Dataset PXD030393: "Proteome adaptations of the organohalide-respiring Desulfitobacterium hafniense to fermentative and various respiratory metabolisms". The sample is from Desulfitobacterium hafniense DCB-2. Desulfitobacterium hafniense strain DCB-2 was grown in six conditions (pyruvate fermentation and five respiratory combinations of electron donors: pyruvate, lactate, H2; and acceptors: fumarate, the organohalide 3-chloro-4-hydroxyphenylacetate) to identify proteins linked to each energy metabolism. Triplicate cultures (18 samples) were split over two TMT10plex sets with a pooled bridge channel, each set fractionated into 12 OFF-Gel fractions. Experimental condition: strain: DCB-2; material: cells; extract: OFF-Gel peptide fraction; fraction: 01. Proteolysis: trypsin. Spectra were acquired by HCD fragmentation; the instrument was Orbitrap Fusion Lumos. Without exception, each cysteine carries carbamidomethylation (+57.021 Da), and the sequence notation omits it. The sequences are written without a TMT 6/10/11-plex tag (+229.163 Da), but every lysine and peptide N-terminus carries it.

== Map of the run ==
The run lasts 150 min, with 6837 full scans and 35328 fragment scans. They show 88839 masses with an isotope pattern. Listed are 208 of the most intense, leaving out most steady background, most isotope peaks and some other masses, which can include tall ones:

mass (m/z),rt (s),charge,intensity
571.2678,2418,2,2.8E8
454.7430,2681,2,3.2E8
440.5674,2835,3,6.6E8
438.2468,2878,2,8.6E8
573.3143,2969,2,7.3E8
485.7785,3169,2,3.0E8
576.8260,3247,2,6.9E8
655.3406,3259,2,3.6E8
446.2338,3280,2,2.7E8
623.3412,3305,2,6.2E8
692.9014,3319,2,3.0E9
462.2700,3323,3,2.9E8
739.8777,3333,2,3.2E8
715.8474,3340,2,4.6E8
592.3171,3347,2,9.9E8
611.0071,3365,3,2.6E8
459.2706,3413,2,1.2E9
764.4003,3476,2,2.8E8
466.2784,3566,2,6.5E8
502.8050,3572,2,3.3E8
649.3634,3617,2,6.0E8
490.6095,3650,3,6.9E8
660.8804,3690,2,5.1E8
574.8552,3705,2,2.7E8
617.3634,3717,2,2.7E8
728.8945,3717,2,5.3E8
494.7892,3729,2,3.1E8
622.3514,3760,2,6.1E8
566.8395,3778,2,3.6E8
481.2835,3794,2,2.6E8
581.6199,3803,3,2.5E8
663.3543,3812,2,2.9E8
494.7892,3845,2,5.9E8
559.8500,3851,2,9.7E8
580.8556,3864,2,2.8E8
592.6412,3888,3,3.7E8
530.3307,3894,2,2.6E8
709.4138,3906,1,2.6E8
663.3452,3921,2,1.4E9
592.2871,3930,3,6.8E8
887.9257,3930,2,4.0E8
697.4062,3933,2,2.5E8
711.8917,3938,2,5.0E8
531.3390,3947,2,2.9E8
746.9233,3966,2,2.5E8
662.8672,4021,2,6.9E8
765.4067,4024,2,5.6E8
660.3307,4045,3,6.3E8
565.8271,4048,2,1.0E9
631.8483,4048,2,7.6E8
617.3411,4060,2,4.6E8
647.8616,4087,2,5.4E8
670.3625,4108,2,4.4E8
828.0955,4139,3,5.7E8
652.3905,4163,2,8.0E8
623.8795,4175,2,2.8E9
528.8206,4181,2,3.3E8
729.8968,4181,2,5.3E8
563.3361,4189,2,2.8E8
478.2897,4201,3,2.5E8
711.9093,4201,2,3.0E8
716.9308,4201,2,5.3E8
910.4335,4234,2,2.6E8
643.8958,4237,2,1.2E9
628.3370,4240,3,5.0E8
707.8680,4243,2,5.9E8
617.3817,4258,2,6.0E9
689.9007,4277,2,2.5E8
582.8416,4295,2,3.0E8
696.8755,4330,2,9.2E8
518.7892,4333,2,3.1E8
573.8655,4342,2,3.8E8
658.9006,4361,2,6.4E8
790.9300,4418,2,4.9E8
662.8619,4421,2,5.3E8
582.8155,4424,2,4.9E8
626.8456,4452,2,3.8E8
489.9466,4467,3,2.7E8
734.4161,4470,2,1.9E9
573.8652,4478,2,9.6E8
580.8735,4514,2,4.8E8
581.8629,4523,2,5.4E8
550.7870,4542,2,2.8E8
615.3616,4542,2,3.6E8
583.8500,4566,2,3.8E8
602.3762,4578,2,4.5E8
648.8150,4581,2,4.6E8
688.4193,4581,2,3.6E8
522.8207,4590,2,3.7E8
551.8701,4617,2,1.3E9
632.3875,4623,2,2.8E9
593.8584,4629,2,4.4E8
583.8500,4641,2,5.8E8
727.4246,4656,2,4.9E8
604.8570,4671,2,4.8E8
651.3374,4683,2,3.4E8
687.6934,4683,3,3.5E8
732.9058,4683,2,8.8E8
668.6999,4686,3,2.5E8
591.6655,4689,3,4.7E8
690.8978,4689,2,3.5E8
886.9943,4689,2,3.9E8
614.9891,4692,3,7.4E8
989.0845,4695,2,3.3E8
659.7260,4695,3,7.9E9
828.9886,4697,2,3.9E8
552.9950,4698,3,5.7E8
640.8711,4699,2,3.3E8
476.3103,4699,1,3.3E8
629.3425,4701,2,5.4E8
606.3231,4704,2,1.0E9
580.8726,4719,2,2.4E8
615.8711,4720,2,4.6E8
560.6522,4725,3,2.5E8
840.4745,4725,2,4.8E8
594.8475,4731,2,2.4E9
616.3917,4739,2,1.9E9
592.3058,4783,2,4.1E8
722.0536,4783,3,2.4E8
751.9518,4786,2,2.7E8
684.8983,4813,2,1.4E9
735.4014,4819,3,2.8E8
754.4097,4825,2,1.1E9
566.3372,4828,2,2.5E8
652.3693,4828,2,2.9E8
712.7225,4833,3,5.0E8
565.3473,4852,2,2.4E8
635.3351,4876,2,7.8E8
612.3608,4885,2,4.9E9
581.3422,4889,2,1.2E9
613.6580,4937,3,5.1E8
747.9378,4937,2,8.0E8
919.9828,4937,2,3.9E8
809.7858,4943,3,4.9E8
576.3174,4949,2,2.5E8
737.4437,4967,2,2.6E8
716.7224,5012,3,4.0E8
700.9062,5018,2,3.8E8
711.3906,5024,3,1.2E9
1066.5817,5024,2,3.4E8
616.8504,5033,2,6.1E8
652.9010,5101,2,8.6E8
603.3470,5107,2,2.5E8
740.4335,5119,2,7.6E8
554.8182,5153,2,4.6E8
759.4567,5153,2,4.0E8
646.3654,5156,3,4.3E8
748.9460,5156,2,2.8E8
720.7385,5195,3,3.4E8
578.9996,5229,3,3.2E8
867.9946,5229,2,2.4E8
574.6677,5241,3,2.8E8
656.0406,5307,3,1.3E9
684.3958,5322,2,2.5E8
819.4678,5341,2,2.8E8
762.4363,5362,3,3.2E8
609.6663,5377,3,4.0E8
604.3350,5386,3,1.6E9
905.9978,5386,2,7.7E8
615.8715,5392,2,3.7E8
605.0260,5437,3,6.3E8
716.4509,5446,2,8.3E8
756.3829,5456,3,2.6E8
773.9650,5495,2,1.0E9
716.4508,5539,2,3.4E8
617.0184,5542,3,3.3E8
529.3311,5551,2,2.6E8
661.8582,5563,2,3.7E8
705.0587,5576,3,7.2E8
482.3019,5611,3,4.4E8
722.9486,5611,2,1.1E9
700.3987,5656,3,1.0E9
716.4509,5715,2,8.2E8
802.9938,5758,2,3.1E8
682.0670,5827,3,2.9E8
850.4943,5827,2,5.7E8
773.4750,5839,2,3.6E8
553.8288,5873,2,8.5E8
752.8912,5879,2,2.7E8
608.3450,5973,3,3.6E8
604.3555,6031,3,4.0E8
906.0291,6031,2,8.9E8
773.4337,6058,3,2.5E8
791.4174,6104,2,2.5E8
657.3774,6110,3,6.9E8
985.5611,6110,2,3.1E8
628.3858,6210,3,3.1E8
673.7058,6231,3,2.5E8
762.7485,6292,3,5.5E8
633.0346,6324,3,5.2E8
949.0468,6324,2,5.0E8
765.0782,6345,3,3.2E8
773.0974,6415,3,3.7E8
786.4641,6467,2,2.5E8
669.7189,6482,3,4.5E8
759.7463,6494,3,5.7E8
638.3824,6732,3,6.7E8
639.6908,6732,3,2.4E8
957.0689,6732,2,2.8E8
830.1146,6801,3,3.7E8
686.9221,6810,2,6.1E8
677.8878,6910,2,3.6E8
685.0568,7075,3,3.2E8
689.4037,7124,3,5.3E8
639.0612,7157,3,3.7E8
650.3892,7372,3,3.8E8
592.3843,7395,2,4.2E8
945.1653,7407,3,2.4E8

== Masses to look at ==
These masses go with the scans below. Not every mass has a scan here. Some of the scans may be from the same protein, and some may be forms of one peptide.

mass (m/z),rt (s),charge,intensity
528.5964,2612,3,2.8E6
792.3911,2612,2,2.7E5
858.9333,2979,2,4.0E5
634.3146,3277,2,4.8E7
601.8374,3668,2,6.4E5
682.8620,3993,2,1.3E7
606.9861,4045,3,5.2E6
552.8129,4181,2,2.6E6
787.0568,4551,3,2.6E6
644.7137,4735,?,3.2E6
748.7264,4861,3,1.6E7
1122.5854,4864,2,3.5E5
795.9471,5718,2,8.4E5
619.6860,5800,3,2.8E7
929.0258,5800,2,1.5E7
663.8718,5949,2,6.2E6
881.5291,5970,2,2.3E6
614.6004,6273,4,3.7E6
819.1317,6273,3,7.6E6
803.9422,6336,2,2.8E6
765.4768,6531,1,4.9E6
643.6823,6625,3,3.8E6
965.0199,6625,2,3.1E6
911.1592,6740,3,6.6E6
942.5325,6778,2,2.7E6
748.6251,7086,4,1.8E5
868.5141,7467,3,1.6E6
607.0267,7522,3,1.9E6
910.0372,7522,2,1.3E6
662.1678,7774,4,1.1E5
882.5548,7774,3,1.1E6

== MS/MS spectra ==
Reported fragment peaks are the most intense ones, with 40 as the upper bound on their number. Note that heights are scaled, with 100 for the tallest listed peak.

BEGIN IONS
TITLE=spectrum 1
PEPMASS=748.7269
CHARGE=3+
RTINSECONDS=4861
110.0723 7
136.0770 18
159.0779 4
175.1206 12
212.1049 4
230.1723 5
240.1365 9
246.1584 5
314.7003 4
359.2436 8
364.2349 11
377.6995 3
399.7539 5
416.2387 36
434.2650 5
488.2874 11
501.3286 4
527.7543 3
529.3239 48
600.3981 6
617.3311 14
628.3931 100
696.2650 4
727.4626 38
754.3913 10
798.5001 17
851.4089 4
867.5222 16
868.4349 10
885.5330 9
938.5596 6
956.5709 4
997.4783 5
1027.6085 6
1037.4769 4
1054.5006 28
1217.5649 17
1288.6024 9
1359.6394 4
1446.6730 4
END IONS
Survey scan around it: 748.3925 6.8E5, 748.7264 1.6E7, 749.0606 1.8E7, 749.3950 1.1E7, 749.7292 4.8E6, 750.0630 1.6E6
Best candidate: ADIVVASAAYGENHEEIAR
Assignment confidence: secure, 99%
Source protein: UDP-N-acetylmuramate--L-alanine ligase (murC, Q24ZG1)
Peak assignments: H immonium = 110.0723, Y immonium = 136.0770, internal-AS = 159.0779, y1 = 175.1206, whole tag = 230.1723, y2 = 246.1584, y3 = 359.2436, y6(2+) = 377.6995, b2 = 416.2387, y4 = 488.2874, a3 = 501.3286, y9(2+) = 527.7543, b3 = 529.3239, a4 = 600.3981, y5 = 617.3311, b4 = 628.3931, b5 = 727.4626, y6 = 754.3913, b6 = 798.5001, y7-NH3 = 851.4089, b7-H2O = 867.5222, y7 = 868.4349, b7 = 885.5330, b8-H2O = 938.5596, b8 = 956.5709, y8 = 997.4783, b9 = 1027.6085, y9-NH3 = 1037.4769, y9 = 1054.5006, y10 = 1217.5649, y11 = 1288.6024, y12 = 1359.6394, y13 = 1446.6730

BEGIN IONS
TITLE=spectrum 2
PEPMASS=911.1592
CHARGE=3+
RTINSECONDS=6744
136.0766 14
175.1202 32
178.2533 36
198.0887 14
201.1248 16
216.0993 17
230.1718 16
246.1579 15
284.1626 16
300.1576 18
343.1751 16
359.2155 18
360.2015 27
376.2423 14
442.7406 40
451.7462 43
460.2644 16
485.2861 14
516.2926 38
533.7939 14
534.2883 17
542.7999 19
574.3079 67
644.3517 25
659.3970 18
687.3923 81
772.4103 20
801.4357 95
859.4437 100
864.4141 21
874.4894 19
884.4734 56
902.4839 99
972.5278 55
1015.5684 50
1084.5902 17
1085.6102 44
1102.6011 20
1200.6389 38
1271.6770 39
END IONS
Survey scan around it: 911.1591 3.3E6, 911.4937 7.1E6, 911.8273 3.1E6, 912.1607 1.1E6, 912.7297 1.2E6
Best candidate: ETNLNTISASSLADLISQQGVNAR
Assignment confidence: secure, 99%
Source protein: UDP-N-acetylmuramate--L-alanine ligase (murC, Q24ZG1)
Peak assignments: y1 = 175.1202, internal-TN-H2O = 198.0887, internal-IS = 201.1248, internal-TN = 216.0993, whole tag = 230.1718, y2 = 246.1579, internal-LAD = 300.1576, y3-NH3 = 343.1751, b1 = 359.2155, y3 = 360.2015, b2 = 460.2644, y5 = 516.2926, b3 = 574.3079, y6 = 644.3517, a4 = 659.3970, b4 = 687.3923, y7 = 772.4103, b5 = 801.4357, y8 = 859.4437, a6 = 874.4894, b6-H2O = 884.4734, b6 = 902.4839, y9 = 972.5278, b7 = 1015.5684, b8-H2O = 1084.5902, y10 = 1085.6102, b8 = 1102.6011, y11 = 1200.6389, y12 = 1271.6770

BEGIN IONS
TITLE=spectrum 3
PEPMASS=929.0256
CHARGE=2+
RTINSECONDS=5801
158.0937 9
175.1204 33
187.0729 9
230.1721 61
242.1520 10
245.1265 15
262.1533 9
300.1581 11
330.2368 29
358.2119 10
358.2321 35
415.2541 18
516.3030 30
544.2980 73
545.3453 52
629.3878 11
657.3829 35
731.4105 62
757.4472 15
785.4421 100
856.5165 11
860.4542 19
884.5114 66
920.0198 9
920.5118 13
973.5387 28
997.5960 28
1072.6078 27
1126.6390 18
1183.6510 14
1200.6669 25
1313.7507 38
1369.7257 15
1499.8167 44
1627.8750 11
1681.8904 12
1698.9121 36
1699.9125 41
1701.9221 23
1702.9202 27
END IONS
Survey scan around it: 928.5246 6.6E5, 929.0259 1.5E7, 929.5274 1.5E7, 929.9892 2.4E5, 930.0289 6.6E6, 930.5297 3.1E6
Best candidate: QGELQVIEGEGLLSR
Assignment confidence: secure, 99%
Source protein: Peptide deformylase (def, B8FS81)
Peak assignments: y1-NH3 = 158.0937, y1 = 175.1204, internal-GE = 187.0729, whole tag = 230.1721, internal-LQ = 242.1520, y2-NH3 = 245.1265, y2 = 262.1533, internal-GEL = 300.1581, a1 = 330.2368, y3-NH3 = 358.2119, b1 = 358.2321, b2 = 415.2541, a3 = 516.3030, b3 = 544.2980, y5 = 545.3453, a4 = 629.3878, b4 = 657.3829, y7 = 731.4105, a5 = 757.4472, b5 = 785.4421, a6 = 856.5165, y8 = 860.4542, b6 = 884.5114, parent-H2O(2+) = 920.0198, parent-NH3(2+) = 920.5118, y9 = 973.5387, b7 = 997.5960, y10 = 1072.6078, b8 = 1126.6390, b9 = 1183.6510, y11 = 1200.6669, y12 = 1313.7507, b11 = 1369.7257, y14 = 1499.8167

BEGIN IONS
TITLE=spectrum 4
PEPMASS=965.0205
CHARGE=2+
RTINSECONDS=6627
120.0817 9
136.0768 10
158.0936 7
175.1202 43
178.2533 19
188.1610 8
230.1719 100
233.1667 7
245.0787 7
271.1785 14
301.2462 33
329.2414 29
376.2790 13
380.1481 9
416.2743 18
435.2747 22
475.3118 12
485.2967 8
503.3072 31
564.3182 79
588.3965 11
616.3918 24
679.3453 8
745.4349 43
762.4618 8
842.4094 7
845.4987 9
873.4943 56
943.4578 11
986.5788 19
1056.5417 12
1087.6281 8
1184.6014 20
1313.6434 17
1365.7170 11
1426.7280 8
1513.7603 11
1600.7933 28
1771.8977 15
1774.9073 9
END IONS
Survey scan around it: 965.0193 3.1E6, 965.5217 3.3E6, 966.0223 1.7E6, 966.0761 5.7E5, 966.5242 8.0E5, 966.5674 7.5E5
Best candidate: VSSIEQITYDEFIR
Assignment confidence: secure, 99%
Source protein: Flagellar motor switch protein FliM (Dhaf_4143, B8FTQ9)
Peak assignments: F immonium = 120.0817, Y immonium = 136.0768, y1-NH3 = 158.0936, y1 = 175.1202, whole tag = 230.1719, internal-DE = 245.0787, y2-NH3 = 271.1785, a1 = 301.2462, b1 = 329.2414, internal-TYD = 380.1481, b2 = 416.2743, y3 = 435.2747, a3 = 475.3118, b3-H2O = 485.2967, b3 = 503.3072, y4 = 564.3182, a4 = 588.3965, b4 = 616.3918, y5 = 679.3453, b5 = 745.4349, y6 = 842.4094, a6 = 845.4987, b6 = 873.4943, y7 = 943.4578, b7 = 986.5788, y8 = 1056.5417, b8 = 1087.6281, y9 = 1184.6014, y10 = 1313.6434, b10 = 1365.7170, y11 = 1426.7280, y12 = 1513.7603, y13 = 1600.7933

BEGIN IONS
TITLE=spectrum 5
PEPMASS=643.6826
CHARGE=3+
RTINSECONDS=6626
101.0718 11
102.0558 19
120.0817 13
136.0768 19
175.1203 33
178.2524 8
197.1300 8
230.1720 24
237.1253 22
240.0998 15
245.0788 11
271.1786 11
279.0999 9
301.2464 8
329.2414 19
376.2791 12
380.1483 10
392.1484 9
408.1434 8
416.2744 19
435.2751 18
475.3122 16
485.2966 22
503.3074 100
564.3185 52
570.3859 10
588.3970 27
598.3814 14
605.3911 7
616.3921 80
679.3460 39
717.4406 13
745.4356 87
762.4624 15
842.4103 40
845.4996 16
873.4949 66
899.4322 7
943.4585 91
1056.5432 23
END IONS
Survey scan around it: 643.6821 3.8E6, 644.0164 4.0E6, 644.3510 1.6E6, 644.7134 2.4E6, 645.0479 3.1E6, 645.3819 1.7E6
The same neutral mass as scan 4, in a different charge state and at about the same time. The peaks in common include that scan's b6, y1, y3, y4, y5, y6, y7 and y8.
Best candidate: VSSIEQITYDEFIR
Assignment confidence: secure, 99%
Source protein: Flagellar motor switch protein FliM (Dhaf_4143, B8FTQ9)
Peak assignments: Q immonium = 101.0718, E immonium = 102.0558, F immonium = 120.0817, Y immonium = 136.0768, y1 = 175.1203, whole tag = 230.1720, internal-DE = 245.0788, y2-NH3 = 271.1786, internal-YD = 279.0999, a1 = 301.2464, b1 = 329.2414, internal-TYD = 380.1483, internal-DEF = 392.1484, internal-YDE = 408.1434, b2 = 416.2744, y3 = 435.2751, a3 = 475.3122, b3-H2O = 485.2966, b3 = 503.3074, y4 = 564.3185, a4 = 588.3970, b4-H2O = 598.3814, b4 = 616.3921, y5 = 679.3460, a5 = 717.4406, b5 = 745.4356, y6 = 842.4103, a6 = 845.4996, b6 = 873.4949, y7 = 943.4585, y8 = 1056.5432

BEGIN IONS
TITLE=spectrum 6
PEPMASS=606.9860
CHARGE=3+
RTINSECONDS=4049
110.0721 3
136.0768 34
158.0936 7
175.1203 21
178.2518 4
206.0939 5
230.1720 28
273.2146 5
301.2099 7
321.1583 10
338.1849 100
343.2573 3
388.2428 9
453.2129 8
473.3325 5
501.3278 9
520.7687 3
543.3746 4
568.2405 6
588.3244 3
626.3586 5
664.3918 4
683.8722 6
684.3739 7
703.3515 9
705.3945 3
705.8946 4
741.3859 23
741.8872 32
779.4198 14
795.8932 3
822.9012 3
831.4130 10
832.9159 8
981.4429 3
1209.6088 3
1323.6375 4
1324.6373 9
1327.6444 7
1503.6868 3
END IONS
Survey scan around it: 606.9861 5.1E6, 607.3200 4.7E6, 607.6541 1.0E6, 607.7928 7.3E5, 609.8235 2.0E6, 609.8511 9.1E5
Best candidate: ASLYDKDDDYR
Assignment confidence: secure, 99%
Source protein: PDZ domain-containing protein (Dhaf_3382, B8G2Q0)
Peak assignments: Y immonium = 136.0768, y1-NH3 = 158.0936, y1 = 175.1203, whole tag = 230.1720, a1 = 273.2146, b1 = 301.2099, y2-NH3 = 321.1583, y2 = 338.1849, b2 = 388.2428, y3 = 453.2129, a3 = 473.3325, b3 = 501.3278, y6(2+) = 520.7687, y4 = 568.2405, internal-DKD = 588.3244, b7(2+) = 626.3586, b4 = 664.3918, b8(2+) = 683.8722, b8(2+)+i = 684.3739, internal-DKDD = 703.3515, b9(2+) = 741.3859, b9(2+)+i = 741.8872, b5 = 779.4198

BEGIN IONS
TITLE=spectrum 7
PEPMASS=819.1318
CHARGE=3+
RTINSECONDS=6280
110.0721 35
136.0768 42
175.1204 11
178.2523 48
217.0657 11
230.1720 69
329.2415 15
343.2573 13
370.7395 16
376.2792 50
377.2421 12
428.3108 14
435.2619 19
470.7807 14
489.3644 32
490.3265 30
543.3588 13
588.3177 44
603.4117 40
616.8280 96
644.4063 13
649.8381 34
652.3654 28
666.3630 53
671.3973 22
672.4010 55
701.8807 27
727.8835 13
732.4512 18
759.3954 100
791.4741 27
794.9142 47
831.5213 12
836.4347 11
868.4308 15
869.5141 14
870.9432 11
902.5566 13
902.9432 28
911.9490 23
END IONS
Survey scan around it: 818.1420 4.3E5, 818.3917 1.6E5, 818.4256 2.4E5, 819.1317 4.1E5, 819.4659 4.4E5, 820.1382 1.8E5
Best candidate: FLLHEAQDDVGVAVQDIK
Assignment confidence: secure, 99%
Source protein: SAF domain protein (Dhaf_4419, B8FVM2)
Peak assignments: H immonium = 110.0721, whole tag = 230.1720, b4(2+) = 370.7395, y1 = 376.2792, b1 = 377.2421, b5(2+) = 435.2619, b6(2+) = 470.7807, y2 = 489.3644, b2 = 490.3265, b3 = 603.4117, b9(2+) = 649.8381, b11(2+) = 727.8835, y4 = 732.4512, y5 = 831.5213, b5 = 869.5141, y6 = 902.5566

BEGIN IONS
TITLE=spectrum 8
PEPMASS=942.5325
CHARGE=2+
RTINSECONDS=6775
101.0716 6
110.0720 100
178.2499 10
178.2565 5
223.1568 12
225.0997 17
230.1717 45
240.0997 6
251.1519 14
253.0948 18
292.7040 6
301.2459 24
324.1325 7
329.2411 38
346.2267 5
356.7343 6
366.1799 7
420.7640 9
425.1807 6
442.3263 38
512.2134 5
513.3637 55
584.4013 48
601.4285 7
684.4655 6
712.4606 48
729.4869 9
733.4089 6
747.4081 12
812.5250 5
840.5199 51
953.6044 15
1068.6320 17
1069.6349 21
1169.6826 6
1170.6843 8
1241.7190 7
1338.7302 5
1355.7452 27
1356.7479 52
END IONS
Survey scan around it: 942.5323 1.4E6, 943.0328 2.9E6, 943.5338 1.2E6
Best candidate: VIAAQQIDTADHLLF
Assignment confidence: secure, 99%
Source protein: HEPN domain protein (Dhaf_4163, B8FTS9)
Peak assignments: Q immonium = 101.0716, H immonium = 110.0720, internal-HL-CO = 223.1568, internal-DH-CO = 225.0997, whole tag = 230.1717, internal-HL = 251.1519, internal-DH = 253.0948, a1 = 301.2459, internal-ADH = 324.1325, b1 = 329.2411, internal-DHL = 366.1799, internal-TADH = 425.1807, b2 = 442.3263, b3 = 513.3637, b4 = 584.4013, a5 = 684.4655, b5 = 712.4606, a6 = 812.5250, b6 = 840.5199, b7 = 953.6044, b8 = 1068.6320, b8+i = 1069.6349, b9 = 1169.6826, b9+i = 1170.6843, b11-NH3 = 1338.7302, b11 = 1355.7452

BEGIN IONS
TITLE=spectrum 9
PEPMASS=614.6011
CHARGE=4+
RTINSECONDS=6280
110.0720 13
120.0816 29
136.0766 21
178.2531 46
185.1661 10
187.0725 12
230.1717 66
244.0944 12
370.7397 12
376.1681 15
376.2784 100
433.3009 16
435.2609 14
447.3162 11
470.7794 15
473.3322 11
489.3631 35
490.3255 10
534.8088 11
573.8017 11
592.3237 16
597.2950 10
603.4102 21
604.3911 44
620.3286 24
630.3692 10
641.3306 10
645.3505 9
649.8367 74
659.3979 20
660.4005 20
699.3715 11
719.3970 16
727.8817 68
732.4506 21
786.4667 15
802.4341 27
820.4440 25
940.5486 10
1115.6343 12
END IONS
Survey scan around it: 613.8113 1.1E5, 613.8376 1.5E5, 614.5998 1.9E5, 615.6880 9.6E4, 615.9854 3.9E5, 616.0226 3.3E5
The same neutral mass as scan 7, in a different charge state and at about the same time. Recurring here: that scan's b4(2+), b5(2+), b6(2+), b9(2+), b11(2+), y1, y2 and y4.
Best candidate: FLLHEAQDDVGVAVQDIK
Assignment confidence: secure, 99%
Source protein: SAF domain protein (Dhaf_4419, B8FVM2)
Peak assignments: H immonium = 110.0720, F immonium = 120.0816, whole tag = 230.1717, internal-QD = 244.0944, b4(2+) = 370.7397, y1 = 376.2784, b5(2+) = 435.2609, b6(2+) = 470.7794, y2 = 489.3631, b2 = 490.3255, b7(2+) = 534.8088, b8(2+) = 592.3237, b3 = 603.4102, y3 = 604.3911, b9(2+) = 649.8367, b10(2+) = 699.3715, b11(2+) = 727.8817, y4 = 732.4506, b6 = 940.5486

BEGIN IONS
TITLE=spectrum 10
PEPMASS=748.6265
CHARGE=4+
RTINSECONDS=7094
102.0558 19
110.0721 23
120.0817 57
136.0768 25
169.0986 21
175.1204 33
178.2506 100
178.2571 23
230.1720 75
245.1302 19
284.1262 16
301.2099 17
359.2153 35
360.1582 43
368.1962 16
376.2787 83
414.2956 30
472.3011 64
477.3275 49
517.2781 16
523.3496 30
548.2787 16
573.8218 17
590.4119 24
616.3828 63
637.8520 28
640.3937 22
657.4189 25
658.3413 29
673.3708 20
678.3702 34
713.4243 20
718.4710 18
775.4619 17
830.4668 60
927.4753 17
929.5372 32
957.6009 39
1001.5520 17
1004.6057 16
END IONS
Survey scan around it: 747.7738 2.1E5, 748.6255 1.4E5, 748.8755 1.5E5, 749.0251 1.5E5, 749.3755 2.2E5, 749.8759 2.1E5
Best candidate: no peptide assigned

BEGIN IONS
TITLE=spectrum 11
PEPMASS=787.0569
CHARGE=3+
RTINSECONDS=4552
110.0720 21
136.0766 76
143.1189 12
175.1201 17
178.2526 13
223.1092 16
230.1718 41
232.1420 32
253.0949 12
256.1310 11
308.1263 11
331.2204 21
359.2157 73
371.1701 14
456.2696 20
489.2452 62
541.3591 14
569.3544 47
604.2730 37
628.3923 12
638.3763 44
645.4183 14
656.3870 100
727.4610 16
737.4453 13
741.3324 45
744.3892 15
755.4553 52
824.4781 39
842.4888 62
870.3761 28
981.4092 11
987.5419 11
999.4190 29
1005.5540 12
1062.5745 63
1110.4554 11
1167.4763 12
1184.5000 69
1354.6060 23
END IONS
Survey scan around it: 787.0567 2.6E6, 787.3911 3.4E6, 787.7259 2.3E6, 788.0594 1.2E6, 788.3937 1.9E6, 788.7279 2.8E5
Best candidate: EPLSVSYGIGQEEHDQEGR
Assignment confidence: secure, 99%
Source protein: Exodeoxyribonuclease III Xth (Dhaf_4586, B8FWT9)
Peak assignments: H immonium = 110.0720, Y immonium = 136.0766, y1 = 175.1201, whole tag = 230.1718, y2 = 232.1420, internal-HD = 253.0949, internal-SYG = 308.1263, a1 = 331.2204, b1 = 359.2157, y6(2+) = 371.1701, b2 = 456.2696, y4 = 489.2452, a3 = 541.3591, b3 = 569.3544, y5 = 604.2730, a4 = 628.3923, b4-H2O = 638.3763, b4 = 656.3870, a5 = 727.4610, b5-H2O = 737.4453, y6 = 741.3324, b5 = 755.4553, b6-H2O = 824.4781, b6 = 842.4888, y7 = 870.3761, y8-H2O = 981.4092, b7-H2O = 987.5419, y8 = 999.4190, b7 = 1005.5540, b8 = 1062.5745, y9-NH3 = 1110.4554, y10-NH3 = 1167.4763, y10 = 1184.5000, y12 = 1354.6060

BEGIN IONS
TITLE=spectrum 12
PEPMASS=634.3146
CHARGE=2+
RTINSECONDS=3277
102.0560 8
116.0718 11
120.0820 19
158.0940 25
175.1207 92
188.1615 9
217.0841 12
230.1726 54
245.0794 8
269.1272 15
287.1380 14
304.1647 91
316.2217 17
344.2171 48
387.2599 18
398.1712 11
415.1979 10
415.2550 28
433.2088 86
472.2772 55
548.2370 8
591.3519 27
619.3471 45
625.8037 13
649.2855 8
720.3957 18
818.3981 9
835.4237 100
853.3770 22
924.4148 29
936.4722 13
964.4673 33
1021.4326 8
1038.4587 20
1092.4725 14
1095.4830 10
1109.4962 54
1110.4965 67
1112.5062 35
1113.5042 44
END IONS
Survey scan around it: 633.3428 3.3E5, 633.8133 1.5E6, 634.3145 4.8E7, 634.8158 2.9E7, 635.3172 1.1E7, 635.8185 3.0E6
Best candidate: NAGFTDEER
Assignment confidence: secure, 99%
Source protein: Exodeoxyribonuclease III Xth (Dhaf_4586, B8FWT9)
Peak assignments: E immonium = 102.0560, F immonium = 120.0820, y1-NH3 = 158.0940, y1 = 175.1207, internal-TD = 217.0841, whole tag = 230.1726, internal-DE = 245.0794, y2-NH3 = 287.1380, y2 = 304.1647, a1 = 316.2217, b1 = 344.2171, a2 = 387.2599, y3-H2O = 415.1979, b2 = 415.2550, y3 = 433.2088, b3 = 472.2772, y4 = 548.2370, a4 = 591.3519, b4 = 619.3471, parent-NH3(2+) = 625.8037, y5 = 649.2855, b5 = 720.3957, b6-NH3 = 818.3981, b6 = 835.4237, y7 = 853.3770, y8 = 924.4148, a7 = 936.4722, b7 = 964.4673

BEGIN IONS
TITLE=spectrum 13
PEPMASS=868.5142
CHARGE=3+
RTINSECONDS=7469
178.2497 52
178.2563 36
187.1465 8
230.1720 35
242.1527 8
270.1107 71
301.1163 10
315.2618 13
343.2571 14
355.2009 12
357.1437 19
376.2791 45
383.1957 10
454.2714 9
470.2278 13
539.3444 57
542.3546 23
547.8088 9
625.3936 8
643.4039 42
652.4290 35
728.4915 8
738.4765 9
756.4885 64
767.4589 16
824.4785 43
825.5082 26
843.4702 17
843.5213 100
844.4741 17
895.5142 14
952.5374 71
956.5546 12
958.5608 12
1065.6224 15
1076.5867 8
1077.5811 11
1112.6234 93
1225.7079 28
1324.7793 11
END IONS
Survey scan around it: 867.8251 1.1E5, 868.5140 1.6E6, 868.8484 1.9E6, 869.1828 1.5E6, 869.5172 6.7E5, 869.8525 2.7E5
Best candidate: LAQTLSPGDLVLTLGAGDIYK
Assignment confidence: secure, 99%
Source protein: UDP-N-acetylmuramate--L-alanine ligase (murC, Q24ZG1)
Peak assignments: whole tag = 230.1720, internal-LGA = 242.1527, internal-PGD = 270.1107, internal-GAGD = 301.1163, a1 = 315.2618, b1 = 343.2571, internal-LSPG = 355.2009, internal-SPGD = 357.1437, y1 = 376.2791, internal-PGDL = 383.1957, y2 = 539.3444, b3 = 542.3546, b4-H2O = 625.3936, b4 = 643.4039, y3 = 652.4290, a5 = 728.4915, b5-H2O = 738.4765, b5 = 756.4885, y4 = 767.4589, y5 = 824.4785, b6-H2O = 825.5082, b6 = 843.5213, y6 = 895.5142, y7 = 952.5374, y8 = 1065.6224, b9 = 1112.6234, b10 = 1225.7079, b11 = 1324.7793

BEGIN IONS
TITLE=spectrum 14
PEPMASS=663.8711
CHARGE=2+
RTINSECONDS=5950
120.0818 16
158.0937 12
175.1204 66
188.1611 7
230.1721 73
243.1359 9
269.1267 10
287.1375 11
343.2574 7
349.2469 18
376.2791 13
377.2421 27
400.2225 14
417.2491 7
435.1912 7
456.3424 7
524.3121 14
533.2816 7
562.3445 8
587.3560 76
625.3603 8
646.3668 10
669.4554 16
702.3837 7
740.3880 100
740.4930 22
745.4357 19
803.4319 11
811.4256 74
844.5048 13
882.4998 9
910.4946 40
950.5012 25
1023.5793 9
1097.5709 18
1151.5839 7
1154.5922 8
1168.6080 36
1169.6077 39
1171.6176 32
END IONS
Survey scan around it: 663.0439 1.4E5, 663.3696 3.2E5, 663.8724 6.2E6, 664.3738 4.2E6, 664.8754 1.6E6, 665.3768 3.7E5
Best candidate: FFTDAVLER
Assignment confidence: secure, 99%
Source protein: UDP-N-acetylmuramate--L-alanine ligase (murC, Q24ZG1)
Peak assignments: F immonium = 120.0818, y1-NH3 = 158.0937, y1 = 175.1204, whole tag = 230.1721, internal-LE = 243.1359, y2-NH3 = 287.1375, a1 = 349.2469, b1 = 377.2421, y3-NH3 = 400.2225, y3 = 417.2491, internal-FTDA = 435.1912, b2 = 524.3121, y5 = 587.3560, b3 = 625.3603, y6 = 702.3837, b4 = 740.3880, y7 = 803.4319, b5 = 811.4256, a6 = 882.4998, b6 = 910.4946, y8 = 950.5012, b7 = 1023.5793

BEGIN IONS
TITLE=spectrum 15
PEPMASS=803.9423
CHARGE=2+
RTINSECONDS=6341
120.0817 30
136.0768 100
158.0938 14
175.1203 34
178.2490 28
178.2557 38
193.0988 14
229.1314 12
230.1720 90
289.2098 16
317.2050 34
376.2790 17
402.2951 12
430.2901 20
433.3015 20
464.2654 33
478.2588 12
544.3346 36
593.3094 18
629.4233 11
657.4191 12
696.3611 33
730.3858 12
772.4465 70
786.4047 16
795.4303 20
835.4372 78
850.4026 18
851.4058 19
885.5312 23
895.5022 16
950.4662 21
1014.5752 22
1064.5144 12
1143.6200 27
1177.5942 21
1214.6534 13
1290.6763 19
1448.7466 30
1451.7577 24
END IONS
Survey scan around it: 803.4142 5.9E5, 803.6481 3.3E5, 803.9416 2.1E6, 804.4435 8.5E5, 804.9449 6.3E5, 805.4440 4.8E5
Best candidate: YP[+15.9949]TDLGLLNEAR
Assignment confidence: uncertain, 40%
Competing matches: something unlisted, uncertain, 60%
Source protein: Transposase (Dhaf_4186, B8FTV1), if the peptide is right
Peak assignments: Y immonium = 136.0768, y1-NH3 = 158.0938, y1 = 175.1203, y2-NH3 = 229.1314, whole tag = 230.1720, y7 = 772.4465, parent-NH3(2+) = 795.4303, b5 = 835.4372, y8 = 885.5312, y11 = 1214.6534

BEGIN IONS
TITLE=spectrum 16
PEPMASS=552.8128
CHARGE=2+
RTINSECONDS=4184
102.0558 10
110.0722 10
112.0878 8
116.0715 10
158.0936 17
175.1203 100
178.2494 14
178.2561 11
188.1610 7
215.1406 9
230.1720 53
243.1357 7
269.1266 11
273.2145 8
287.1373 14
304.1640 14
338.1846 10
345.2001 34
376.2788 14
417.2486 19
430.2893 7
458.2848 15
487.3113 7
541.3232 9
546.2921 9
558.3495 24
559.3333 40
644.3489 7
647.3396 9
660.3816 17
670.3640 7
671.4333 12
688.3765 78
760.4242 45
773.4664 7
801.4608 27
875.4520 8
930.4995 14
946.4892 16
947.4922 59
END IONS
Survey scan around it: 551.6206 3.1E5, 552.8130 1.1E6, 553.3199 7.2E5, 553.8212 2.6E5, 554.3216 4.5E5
Best candidate: DLTEIER
Assignment confidence: secure, 99%
Source protein: Flagellar motor switch protein FliM (Dhaf_4143, B8FTQ9)
Peak assignments: E immonium = 102.0558, R-NH3 immonium = 112.0878, y1-NH3 = 158.0936, y1 = 175.1203, internal-LT = 215.1406, whole tag = 230.1720, internal-EI = 243.1357, y2-NH3 = 287.1373, y2 = 304.1640, b1 = 345.2001, y3 = 417.2486, a2 = 430.2893, b2 = 458.2848, b3-H2O = 541.3232, y4 = 546.2921, b3 = 559.3333, y5 = 647.3396, a4 = 660.3816, b4-H2O = 670.3640, b4 = 688.3765, y6 = 760.4242, a5 = 773.4664, b5 = 801.4608, b6 = 930.4995

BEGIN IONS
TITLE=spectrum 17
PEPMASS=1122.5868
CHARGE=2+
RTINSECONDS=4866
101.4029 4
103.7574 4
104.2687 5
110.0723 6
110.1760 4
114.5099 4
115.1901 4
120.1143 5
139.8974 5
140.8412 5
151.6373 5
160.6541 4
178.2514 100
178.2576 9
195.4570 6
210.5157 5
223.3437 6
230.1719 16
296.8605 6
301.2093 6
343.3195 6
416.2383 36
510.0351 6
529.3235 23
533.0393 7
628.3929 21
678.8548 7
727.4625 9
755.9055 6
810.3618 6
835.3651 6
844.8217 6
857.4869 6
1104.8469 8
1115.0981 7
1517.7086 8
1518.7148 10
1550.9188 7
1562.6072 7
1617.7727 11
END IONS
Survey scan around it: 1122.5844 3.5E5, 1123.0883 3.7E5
Same neutral mass as scan 1, in a different charge state and at about the same time. Shared peaks include that scan's b2, b3, b4 and b5.
Best candidate: ADIVVASAAYGENHEEIAR
Assignment confidence: probable, 90%
Source protein: UDP-N-acetylmuramate--L-alanine ligase (murC, Q24ZG1)
Peak assignments: H immonium = 110.0723, whole tag = 230.1719, b1 = 301.2093, b2 = 416.2383, b3 = 529.3235, b4 = 628.3929, b5 = 727.4625, y14 = 1517.7086, y14+i = 1518.7148

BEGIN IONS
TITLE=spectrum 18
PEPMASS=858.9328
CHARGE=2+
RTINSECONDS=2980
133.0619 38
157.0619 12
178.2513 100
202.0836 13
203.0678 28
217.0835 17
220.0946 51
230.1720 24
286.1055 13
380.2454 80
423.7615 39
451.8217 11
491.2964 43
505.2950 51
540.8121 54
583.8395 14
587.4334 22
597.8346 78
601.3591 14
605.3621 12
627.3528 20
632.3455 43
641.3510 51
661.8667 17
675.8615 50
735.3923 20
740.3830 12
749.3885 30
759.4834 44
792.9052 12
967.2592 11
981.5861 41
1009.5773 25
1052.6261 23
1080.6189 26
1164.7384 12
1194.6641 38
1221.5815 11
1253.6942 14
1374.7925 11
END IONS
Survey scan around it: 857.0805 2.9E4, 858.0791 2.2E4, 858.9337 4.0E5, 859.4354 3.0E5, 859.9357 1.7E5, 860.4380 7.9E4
Best candidate: KGDSYANSSESN
Assignment confidence: secure, 99%
Source protein: Inner-membrane translocator (Dhaf_2829, B8FXD4)
Peak assignments: y1 = 133.0619, y2-H2O = 202.0836, y2-NH3 = 203.0678, internal-SE = 217.0835, y2 = 220.0946, whole tag = 230.1720, b6(2+) = 540.8121, b1 = 587.4334, b7(2+) = 597.8346, b8-H2O(2+) = 632.3455, b8(2+) = 641.3510, b9-H2O(2+) = 675.8615, b10-H2O(2+) = 740.3830, b10(2+) = 749.3885, b3 = 759.4834, b11(2+) = 792.9052, a5 = 981.5861, b5 = 1009.5773, a6 = 1052.6261, b6 = 1080.6189, b7 = 1194.6641

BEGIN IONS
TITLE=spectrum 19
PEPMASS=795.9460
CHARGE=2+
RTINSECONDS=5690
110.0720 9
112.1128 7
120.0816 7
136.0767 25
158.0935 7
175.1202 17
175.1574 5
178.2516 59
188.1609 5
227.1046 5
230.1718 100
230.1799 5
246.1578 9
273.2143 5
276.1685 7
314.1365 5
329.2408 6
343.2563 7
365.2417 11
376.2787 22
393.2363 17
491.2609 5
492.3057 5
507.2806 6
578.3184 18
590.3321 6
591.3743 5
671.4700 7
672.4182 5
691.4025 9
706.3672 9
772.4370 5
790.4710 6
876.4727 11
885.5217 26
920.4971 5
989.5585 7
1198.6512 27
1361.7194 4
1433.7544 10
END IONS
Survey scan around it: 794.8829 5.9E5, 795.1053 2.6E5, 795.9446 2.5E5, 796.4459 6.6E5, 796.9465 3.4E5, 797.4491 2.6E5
Best candidate: YPTDLGLLNEAR
Assignment confidence: secure, 99%
Source protein: Transposase (Dhaf_4186, B8FTV1)
Peak assignments: Y immonium = 136.0767, y1-NH3 = 158.0935, y1 = 175.1202, whole tag = 230.1718, y2 = 246.1578, internal-PTD = 314.1365, a1 = 365.2417, b1 = 393.2363, b4 = 706.3672, y7 = 772.4370, b6 = 876.4727, y8 = 885.5217, b7 = 989.5585, y11 = 1198.6512

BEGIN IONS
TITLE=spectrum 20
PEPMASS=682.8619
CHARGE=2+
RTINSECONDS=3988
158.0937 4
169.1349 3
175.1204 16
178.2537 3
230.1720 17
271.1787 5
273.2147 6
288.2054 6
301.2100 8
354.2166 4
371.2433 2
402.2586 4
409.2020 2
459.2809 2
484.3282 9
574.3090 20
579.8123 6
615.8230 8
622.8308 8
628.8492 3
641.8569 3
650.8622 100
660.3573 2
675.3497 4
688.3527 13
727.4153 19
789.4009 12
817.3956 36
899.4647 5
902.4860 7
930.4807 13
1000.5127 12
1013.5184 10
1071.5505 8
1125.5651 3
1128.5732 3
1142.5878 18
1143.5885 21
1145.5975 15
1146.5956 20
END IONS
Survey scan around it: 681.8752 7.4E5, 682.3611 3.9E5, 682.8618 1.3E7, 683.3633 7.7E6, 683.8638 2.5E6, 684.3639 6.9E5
Best candidate: ATGDNELM[+15.9949]IR
Assignment confidence: secure, 99%
Source protein: Inner-membrane translocator (Dhaf_2829, B8FXD4)
Peak assignments: y1-NH3 = 158.0937, y1 = 175.1204, whole tag = 230.1720, y2-NH3 = 271.1787, a1 = 273.2147, y2 = 288.2054, b1 = 301.2100, y3-CH4SO = 371.2433, b2 = 402.2586, b3 = 459.2809, y4-CH4SO = 484.3282, b4 = 574.3090, parent-CH4SO(2+) = 650.8622, a5 = 660.3573, b5 = 688.3527, y6-CH4SO = 727.4153, a6 = 789.4009, b6 = 817.3956, y8-CH4SO = 899.4647, a7 = 902.4860, b7 = 930.4807, y9-CH4SO = 1000.5127, b8-CH4SO = 1013.5184

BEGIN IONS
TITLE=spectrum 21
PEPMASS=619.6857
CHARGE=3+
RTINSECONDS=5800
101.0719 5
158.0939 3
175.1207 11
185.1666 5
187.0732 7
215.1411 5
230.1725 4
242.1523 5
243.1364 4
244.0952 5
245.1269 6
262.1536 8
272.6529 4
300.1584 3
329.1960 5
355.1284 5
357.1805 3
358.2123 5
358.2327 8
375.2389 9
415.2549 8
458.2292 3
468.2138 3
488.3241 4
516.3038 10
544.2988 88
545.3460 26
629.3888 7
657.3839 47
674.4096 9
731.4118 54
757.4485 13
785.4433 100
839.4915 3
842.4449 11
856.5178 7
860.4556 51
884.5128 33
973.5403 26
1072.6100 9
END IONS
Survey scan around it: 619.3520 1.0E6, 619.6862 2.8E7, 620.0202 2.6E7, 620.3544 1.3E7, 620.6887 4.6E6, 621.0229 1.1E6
The same neutral mass as scan 3, in a different charge state and at about the same time. Shared peaks include scan 3's b6, y1, y2, y5, y7, y8, y9 and y10.
Best candidate: QGELQVIEGEGLLSR
Assignment confidence: secure, 99%
Source protein: Peptide deformylase (def, B8FS81)
Peak assignments: Q immonium = 101.0719, y1-NH3 = 158.0939, y1 = 175.1207, internal-GE = 187.0732, internal-EL-CO = 215.1411, whole tag = 230.1725, internal-LQ = 242.1523, internal-EL = 243.1364, internal-GEG = 244.0952, y2-NH3 = 245.1269, y2 = 262.1536, internal-GEL = 300.1584, internal-GEGL = 357.1805, y3-NH3 = 358.2123, b1 = 358.2327, y3 = 375.2389, b2 = 415.2549, y4 = 488.3241, a3 = 516.3038, b3 = 544.2988, y5 = 545.3460, a4 = 629.3888, b4 = 657.3839, y7 = 731.4118, a5 = 757.4485, b5 = 785.4433, y8-H2O = 842.4449, a6 = 856.5178, y8 = 860.4556, b6 = 884.5128, y9 = 973.5403, y10 = 1072.6100

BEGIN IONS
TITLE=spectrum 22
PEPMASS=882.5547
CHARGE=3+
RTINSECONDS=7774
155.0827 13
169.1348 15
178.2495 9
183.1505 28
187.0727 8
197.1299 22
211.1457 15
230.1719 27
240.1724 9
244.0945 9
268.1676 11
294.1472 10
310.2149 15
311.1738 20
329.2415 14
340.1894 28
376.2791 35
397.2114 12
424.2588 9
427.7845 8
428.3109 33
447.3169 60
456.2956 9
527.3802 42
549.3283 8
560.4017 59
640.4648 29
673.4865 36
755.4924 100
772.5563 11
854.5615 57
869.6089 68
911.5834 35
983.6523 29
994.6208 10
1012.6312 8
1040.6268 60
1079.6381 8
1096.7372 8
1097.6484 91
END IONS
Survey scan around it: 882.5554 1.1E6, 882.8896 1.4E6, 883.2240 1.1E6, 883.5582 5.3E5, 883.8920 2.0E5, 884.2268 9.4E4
Best candidate: VVVIDVGEGPLELINPVIIAK
Assignment confidence: uncertain, 50%
Competing matches: VVVIDVGEGPIELINPVIIAK, uncertain, 50%
These differ only by I and L, which have the same mass.
Source protein: Peptide deformylase (def, B8FS81)
Peak assignments, assuming the first: internal-GP = 155.0827, internal-PV-CO = 169.1348, internal-PL-CO = 183.1505, internal-GE = 187.0727, internal-PV = 197.1299, internal-PL = 211.1457, whole tag = 230.1719, internal-GEG = 244.0945, internal-GPL = 268.1676, internal-PVI = 310.2149, internal-NPV = 311.1738, b1 = 329.2415, internal-PLE = 340.1894, y1 = 376.2791, internal-EGPL = 397.2114, internal-INPV = 424.2588, b2 = 428.3109, y2 = 447.3169, b3 = 527.3802, y3 = 560.4017, b4 = 640.4648, y4 = 673.4865, b5 = 755.4924, y5 = 772.5563, b6 = 854.5615, y6 = 869.6089, b7 = 911.5834, y7 = 983.6523, a8 = 1012.6312, b8 = 1040.6268, b9-H2O = 1079.6381, y8 = 1096.7372, b9 = 1097.6484

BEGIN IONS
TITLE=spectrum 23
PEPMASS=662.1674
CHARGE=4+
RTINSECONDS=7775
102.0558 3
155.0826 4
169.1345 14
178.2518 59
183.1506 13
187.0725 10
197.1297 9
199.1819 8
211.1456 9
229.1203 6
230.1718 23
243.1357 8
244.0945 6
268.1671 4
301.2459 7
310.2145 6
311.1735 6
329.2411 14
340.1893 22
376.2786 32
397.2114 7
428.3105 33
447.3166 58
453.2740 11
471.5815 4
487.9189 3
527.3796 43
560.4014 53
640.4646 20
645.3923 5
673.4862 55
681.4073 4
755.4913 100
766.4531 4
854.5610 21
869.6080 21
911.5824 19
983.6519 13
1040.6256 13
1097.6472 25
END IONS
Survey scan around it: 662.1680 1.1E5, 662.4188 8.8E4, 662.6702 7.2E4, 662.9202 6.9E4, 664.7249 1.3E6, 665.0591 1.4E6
Best candidate: VVVIDVGEGPLELINPVIIAK
Assignment confidence: uncertain, 50%
Competing matches: VVVIDVGEGPIELINPVIIAK, uncertain, 50%
These differ only by I and L, which have the same mass.
Source protein: Peptide deformylase (def, B8FS81)
Peak assignments, assuming the first: E immonium = 102.0558, internal-GP = 155.0826, internal-PV-CO = 169.1345, internal-PL-CO = 183.1506, internal-GE = 187.0725, internal-PV = 197.1297, internal-PL = 211.1456, internal-ID = 229.1203, whole tag = 230.1718, internal-LE = 243.1357, internal-GEG = 244.0945, internal-GPL = 268.1671, a1 = 301.2459, internal-PVI = 310.2145, internal-NPV = 311.1735, b1 = 329.2411, internal-PLE = 340.1893, y1 = 376.2786, internal-EGPL = 397.2114, b2 = 428.3105, y2 = 447.3166, internal-PLEL = 453.2740, b3 = 527.3796, y3 = 560.4014, b4 = 640.4646, y4 = 673.4862, b5 = 755.4913, b6 = 854.5610, y6 = 869.6080, b7 = 911.5824, y7 = 983.6519, b8 = 1040.6256, b9 = 1097.6472

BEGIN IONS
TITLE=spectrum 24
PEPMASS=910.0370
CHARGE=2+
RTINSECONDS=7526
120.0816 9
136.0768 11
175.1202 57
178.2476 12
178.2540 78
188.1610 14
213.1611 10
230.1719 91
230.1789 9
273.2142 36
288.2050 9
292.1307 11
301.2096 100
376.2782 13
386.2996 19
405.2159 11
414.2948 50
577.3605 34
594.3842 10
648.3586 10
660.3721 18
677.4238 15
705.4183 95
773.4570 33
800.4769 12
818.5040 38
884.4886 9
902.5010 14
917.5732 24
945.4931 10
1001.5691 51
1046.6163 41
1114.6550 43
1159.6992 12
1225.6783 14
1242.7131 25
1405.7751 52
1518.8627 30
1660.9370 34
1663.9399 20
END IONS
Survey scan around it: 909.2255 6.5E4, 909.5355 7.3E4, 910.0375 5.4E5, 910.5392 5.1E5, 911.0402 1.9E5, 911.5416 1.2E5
Best candidate: AIYQIVEIGSEVLR
Assignment confidence: secure, 99%
Source protein: Peptide deformylase (def, B8FS81)
Peak assignments: Y immonium = 136.0768, y1 = 175.1202, internal-IV = 213.1611, whole tag = 230.1719, a1 = 273.2142, y2 = 288.2050, internal-YQ = 292.1307, b1 = 301.2096, a2 = 386.2996, internal-IYQ = 405.2159, b2 = 414.2948, b3 = 577.3605, y6 = 660.3721, a4 = 677.4238, b4 = 705.4183, y7 = 773.4570, b5 = 818.5040, y8-H2O = 884.4886, y8 = 902.5010, b6 = 917.5732, y9 = 1001.5691, b7 = 1046.6163, y10 = 1114.6550, b8 = 1159.6992, y11-NH3 = 1225.6783, y11 = 1242.7131, y12 = 1405.7751, y13 = 1518.8627

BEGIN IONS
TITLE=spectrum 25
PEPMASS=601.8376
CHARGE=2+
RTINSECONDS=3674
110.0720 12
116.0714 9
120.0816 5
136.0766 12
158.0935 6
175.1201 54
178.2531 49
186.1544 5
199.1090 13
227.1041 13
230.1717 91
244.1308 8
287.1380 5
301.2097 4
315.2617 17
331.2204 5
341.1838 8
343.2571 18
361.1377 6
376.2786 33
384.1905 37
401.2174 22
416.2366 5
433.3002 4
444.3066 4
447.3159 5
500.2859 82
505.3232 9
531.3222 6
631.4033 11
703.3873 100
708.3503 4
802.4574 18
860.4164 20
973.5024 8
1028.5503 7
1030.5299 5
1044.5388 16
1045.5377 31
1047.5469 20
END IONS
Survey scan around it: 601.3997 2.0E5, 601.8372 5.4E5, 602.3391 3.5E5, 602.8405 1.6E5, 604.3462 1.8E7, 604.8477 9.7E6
Best candidate: ITGSDVPER
Assignment confidence: secure, 98%
Source protein: UDP-N-acetylmuramate--L-alanine ligase (murC, Q24ZG1)
Peak assignments: y1-NH3 = 158.0935, y1 = 175.1201, internal-PE-CO = 199.1090, internal-PE = 227.1041, whole tag = 230.1717, y2-NH3 = 287.1380, a1 = 315.2617, b1 = 343.2571, internal-TGSD = 361.1377, y3-NH3 = 384.1905, y3 = 401.2174, b2 = 444.3066, y4 = 500.2859, b5 = 703.3873, b6 = 802.4574, y8 = 860.4164, b8 = 1028.5503

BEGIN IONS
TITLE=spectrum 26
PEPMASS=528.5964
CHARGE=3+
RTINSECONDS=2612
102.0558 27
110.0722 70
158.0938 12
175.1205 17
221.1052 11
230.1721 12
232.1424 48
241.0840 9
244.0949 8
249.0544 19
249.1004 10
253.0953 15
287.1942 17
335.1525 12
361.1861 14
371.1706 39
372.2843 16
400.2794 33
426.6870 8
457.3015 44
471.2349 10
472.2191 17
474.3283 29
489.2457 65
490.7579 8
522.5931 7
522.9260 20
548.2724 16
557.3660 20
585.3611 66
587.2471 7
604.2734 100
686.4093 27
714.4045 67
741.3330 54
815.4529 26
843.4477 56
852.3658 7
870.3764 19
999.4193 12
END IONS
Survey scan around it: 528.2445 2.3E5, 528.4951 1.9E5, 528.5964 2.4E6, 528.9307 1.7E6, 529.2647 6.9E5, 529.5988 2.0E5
Compared with scan 11, the neutral mass is about 775.38 Da lighter. The peaks in common include scan 11's y1, y2, y4, y5, y6, y6(2+), y7 and y8. Moved by the same mass: that scan's b8 to 287.1942 (b1 here).
Best candidate: GIGQEEHDQEGR
Assignment confidence: secure, 99%
Source protein: Exodeoxyribonuclease III Xth (Dhaf_4586, B8FWT9)
Peak assignments: E immonium = 102.0558, H immonium = 110.0722, y1-NH3 = 158.0938, y1 = 175.1205, whole tag = 230.1721, y2 = 232.1424, internal-DQ = 244.0949, internal-HD = 253.0953, b1 = 287.1942, y3 = 361.1861, y6(2+) = 371.1706, a2 = 372.2843, b2 = 400.2794, y7-H2O(2+) = 426.6870, b3 = 457.3015, y4-H2O = 471.2349, y4-NH3 = 472.2191, y4 = 489.2457, b7(2+) = 490.7579, parent-H2O(3+) = 522.5931, parent-NH3(3+) = 522.9260, b8(2+) = 548.2724, a4 = 557.3660, b4 = 585.3611, y5-NH3 = 587.2471, y5 = 604.2734, a5 = 686.4093, b5 = 714.4045, y6 = 741.3330, a6 = 815.4529, b6 = 843.4477, y7-H2O = 852.3658, y7 = 870.3764, y8 = 999.4193

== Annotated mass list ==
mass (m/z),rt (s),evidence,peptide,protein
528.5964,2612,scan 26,GIGQEEHDQEGR,Exodeoxyribonuclease III Xth (B8FWT9)
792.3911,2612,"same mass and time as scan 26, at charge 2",GIGQEEHDQEGR,Exodeoxyribonuclease III Xth (B8FWT9)
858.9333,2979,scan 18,KGDSYANSSESN,Inner-membrane translocator (B8FXD4)
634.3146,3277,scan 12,NAGFTDEER,Exodeoxyribonuclease III Xth (B8FWT9)
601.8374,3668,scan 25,ITGSDVPER,murC
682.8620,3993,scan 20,ATGDNELM[+15.9949]IR,Inner-membrane translocator (B8FXD4)
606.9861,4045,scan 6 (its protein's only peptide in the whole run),ASLYDKDDDYR,PDZ domain-containing protein (B8G2Q0) (rests on one peptide)
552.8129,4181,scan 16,DLTEIER,Flagellar motor switch protein FliM (B8FTQ9)
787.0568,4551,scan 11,EPLSVSYGIGQEEHDQEGR,Exodeoxyribonuclease III Xth (B8FWT9)
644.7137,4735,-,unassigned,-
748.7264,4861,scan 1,ADIVVASAAYGENHEEIAR,murC
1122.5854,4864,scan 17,ADIVVASAAYGENHEEIAR,murC
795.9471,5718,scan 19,YPTDLGLLNEAR,Transposase (B8FTV1)
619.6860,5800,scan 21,QGELQVIEGEGLLSR,def
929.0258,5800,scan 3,QGELQVIEGEGLLSR,def
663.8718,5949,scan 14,FFTDAVLER,murC
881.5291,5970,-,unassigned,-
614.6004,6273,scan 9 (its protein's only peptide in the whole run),FLLHEAQDDVGVAVQDIK,SAF domain protein (B8FVM2) (rests on one peptide)
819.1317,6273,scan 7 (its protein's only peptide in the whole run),FLLHEAQDDVGVAVQDIK,SAF domain protein (B8FVM2) (rests on one peptide)
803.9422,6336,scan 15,YP[+15.9949]TDLGLLNEAR (only a guess),"Transposase (B8FTV1), if the peptide is right"
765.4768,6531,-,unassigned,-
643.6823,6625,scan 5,VSSIEQITYDEFIR,Flagellar motor switch protein FliM (B8FTQ9)
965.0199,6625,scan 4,VSSIEQITYDEFIR,Flagellar motor switch protein FliM (B8FTQ9)
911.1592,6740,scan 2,ETNLNTISASSLADLISQQGVNAR,murC
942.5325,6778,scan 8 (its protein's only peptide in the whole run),VIAAQQIDTADHLLF,HEPN domain protein (B8FTS9) (rests on one peptide)
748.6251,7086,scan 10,unassigned,-
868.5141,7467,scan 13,LAQTLSPGDLVLTLGAGDIYK,murC
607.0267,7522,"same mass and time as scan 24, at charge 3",AIYQIVEIGSEVLR,def
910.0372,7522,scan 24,AIYQIVEIGSEVLR,def
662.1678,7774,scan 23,VVVIDVGEGPLELINPVIIAK (I or L uncertain),def
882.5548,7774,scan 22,VVVIDVGEGPLELINPVIIAK (I or L uncertain),def

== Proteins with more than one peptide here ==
- Scans 1, 2, 13, 14, 17 and 25: 5 peptides of UDP-N-acetylmuramate--L-alanine ligase (murC, Q24ZG1). These scans cover residues 30-47, 63-81, 387-410 and 422-442 of its 449 residues.
- Scans 3, 21, 22, 23 and 24: 3 peptides of Peptide deformylase (def, B8FS81). These scans cover residues 2-15, 58-78 and 112-126 of its 150 residues.
- Scans 4, 5 and 16: 2 peptides of Flagellar motor switch protein FliM (Dhaf_4143, B8FTQ9). These scans cover residues 82-95 and 144-150 of its 331 residues.
- Scans 11, 12 and 26: 3 peptides of Exodeoxyribonuclease III Xth (Dhaf_4586, B8FWT9). These scans cover residues 72-90 and 163-171 of its 250 residues.
- Scans 18 and 20: 2 peptides of Inner-membrane translocator (Dhaf_2829, B8FXD4). These scans cover residues 164-173 and 298-309 of its 309 residues.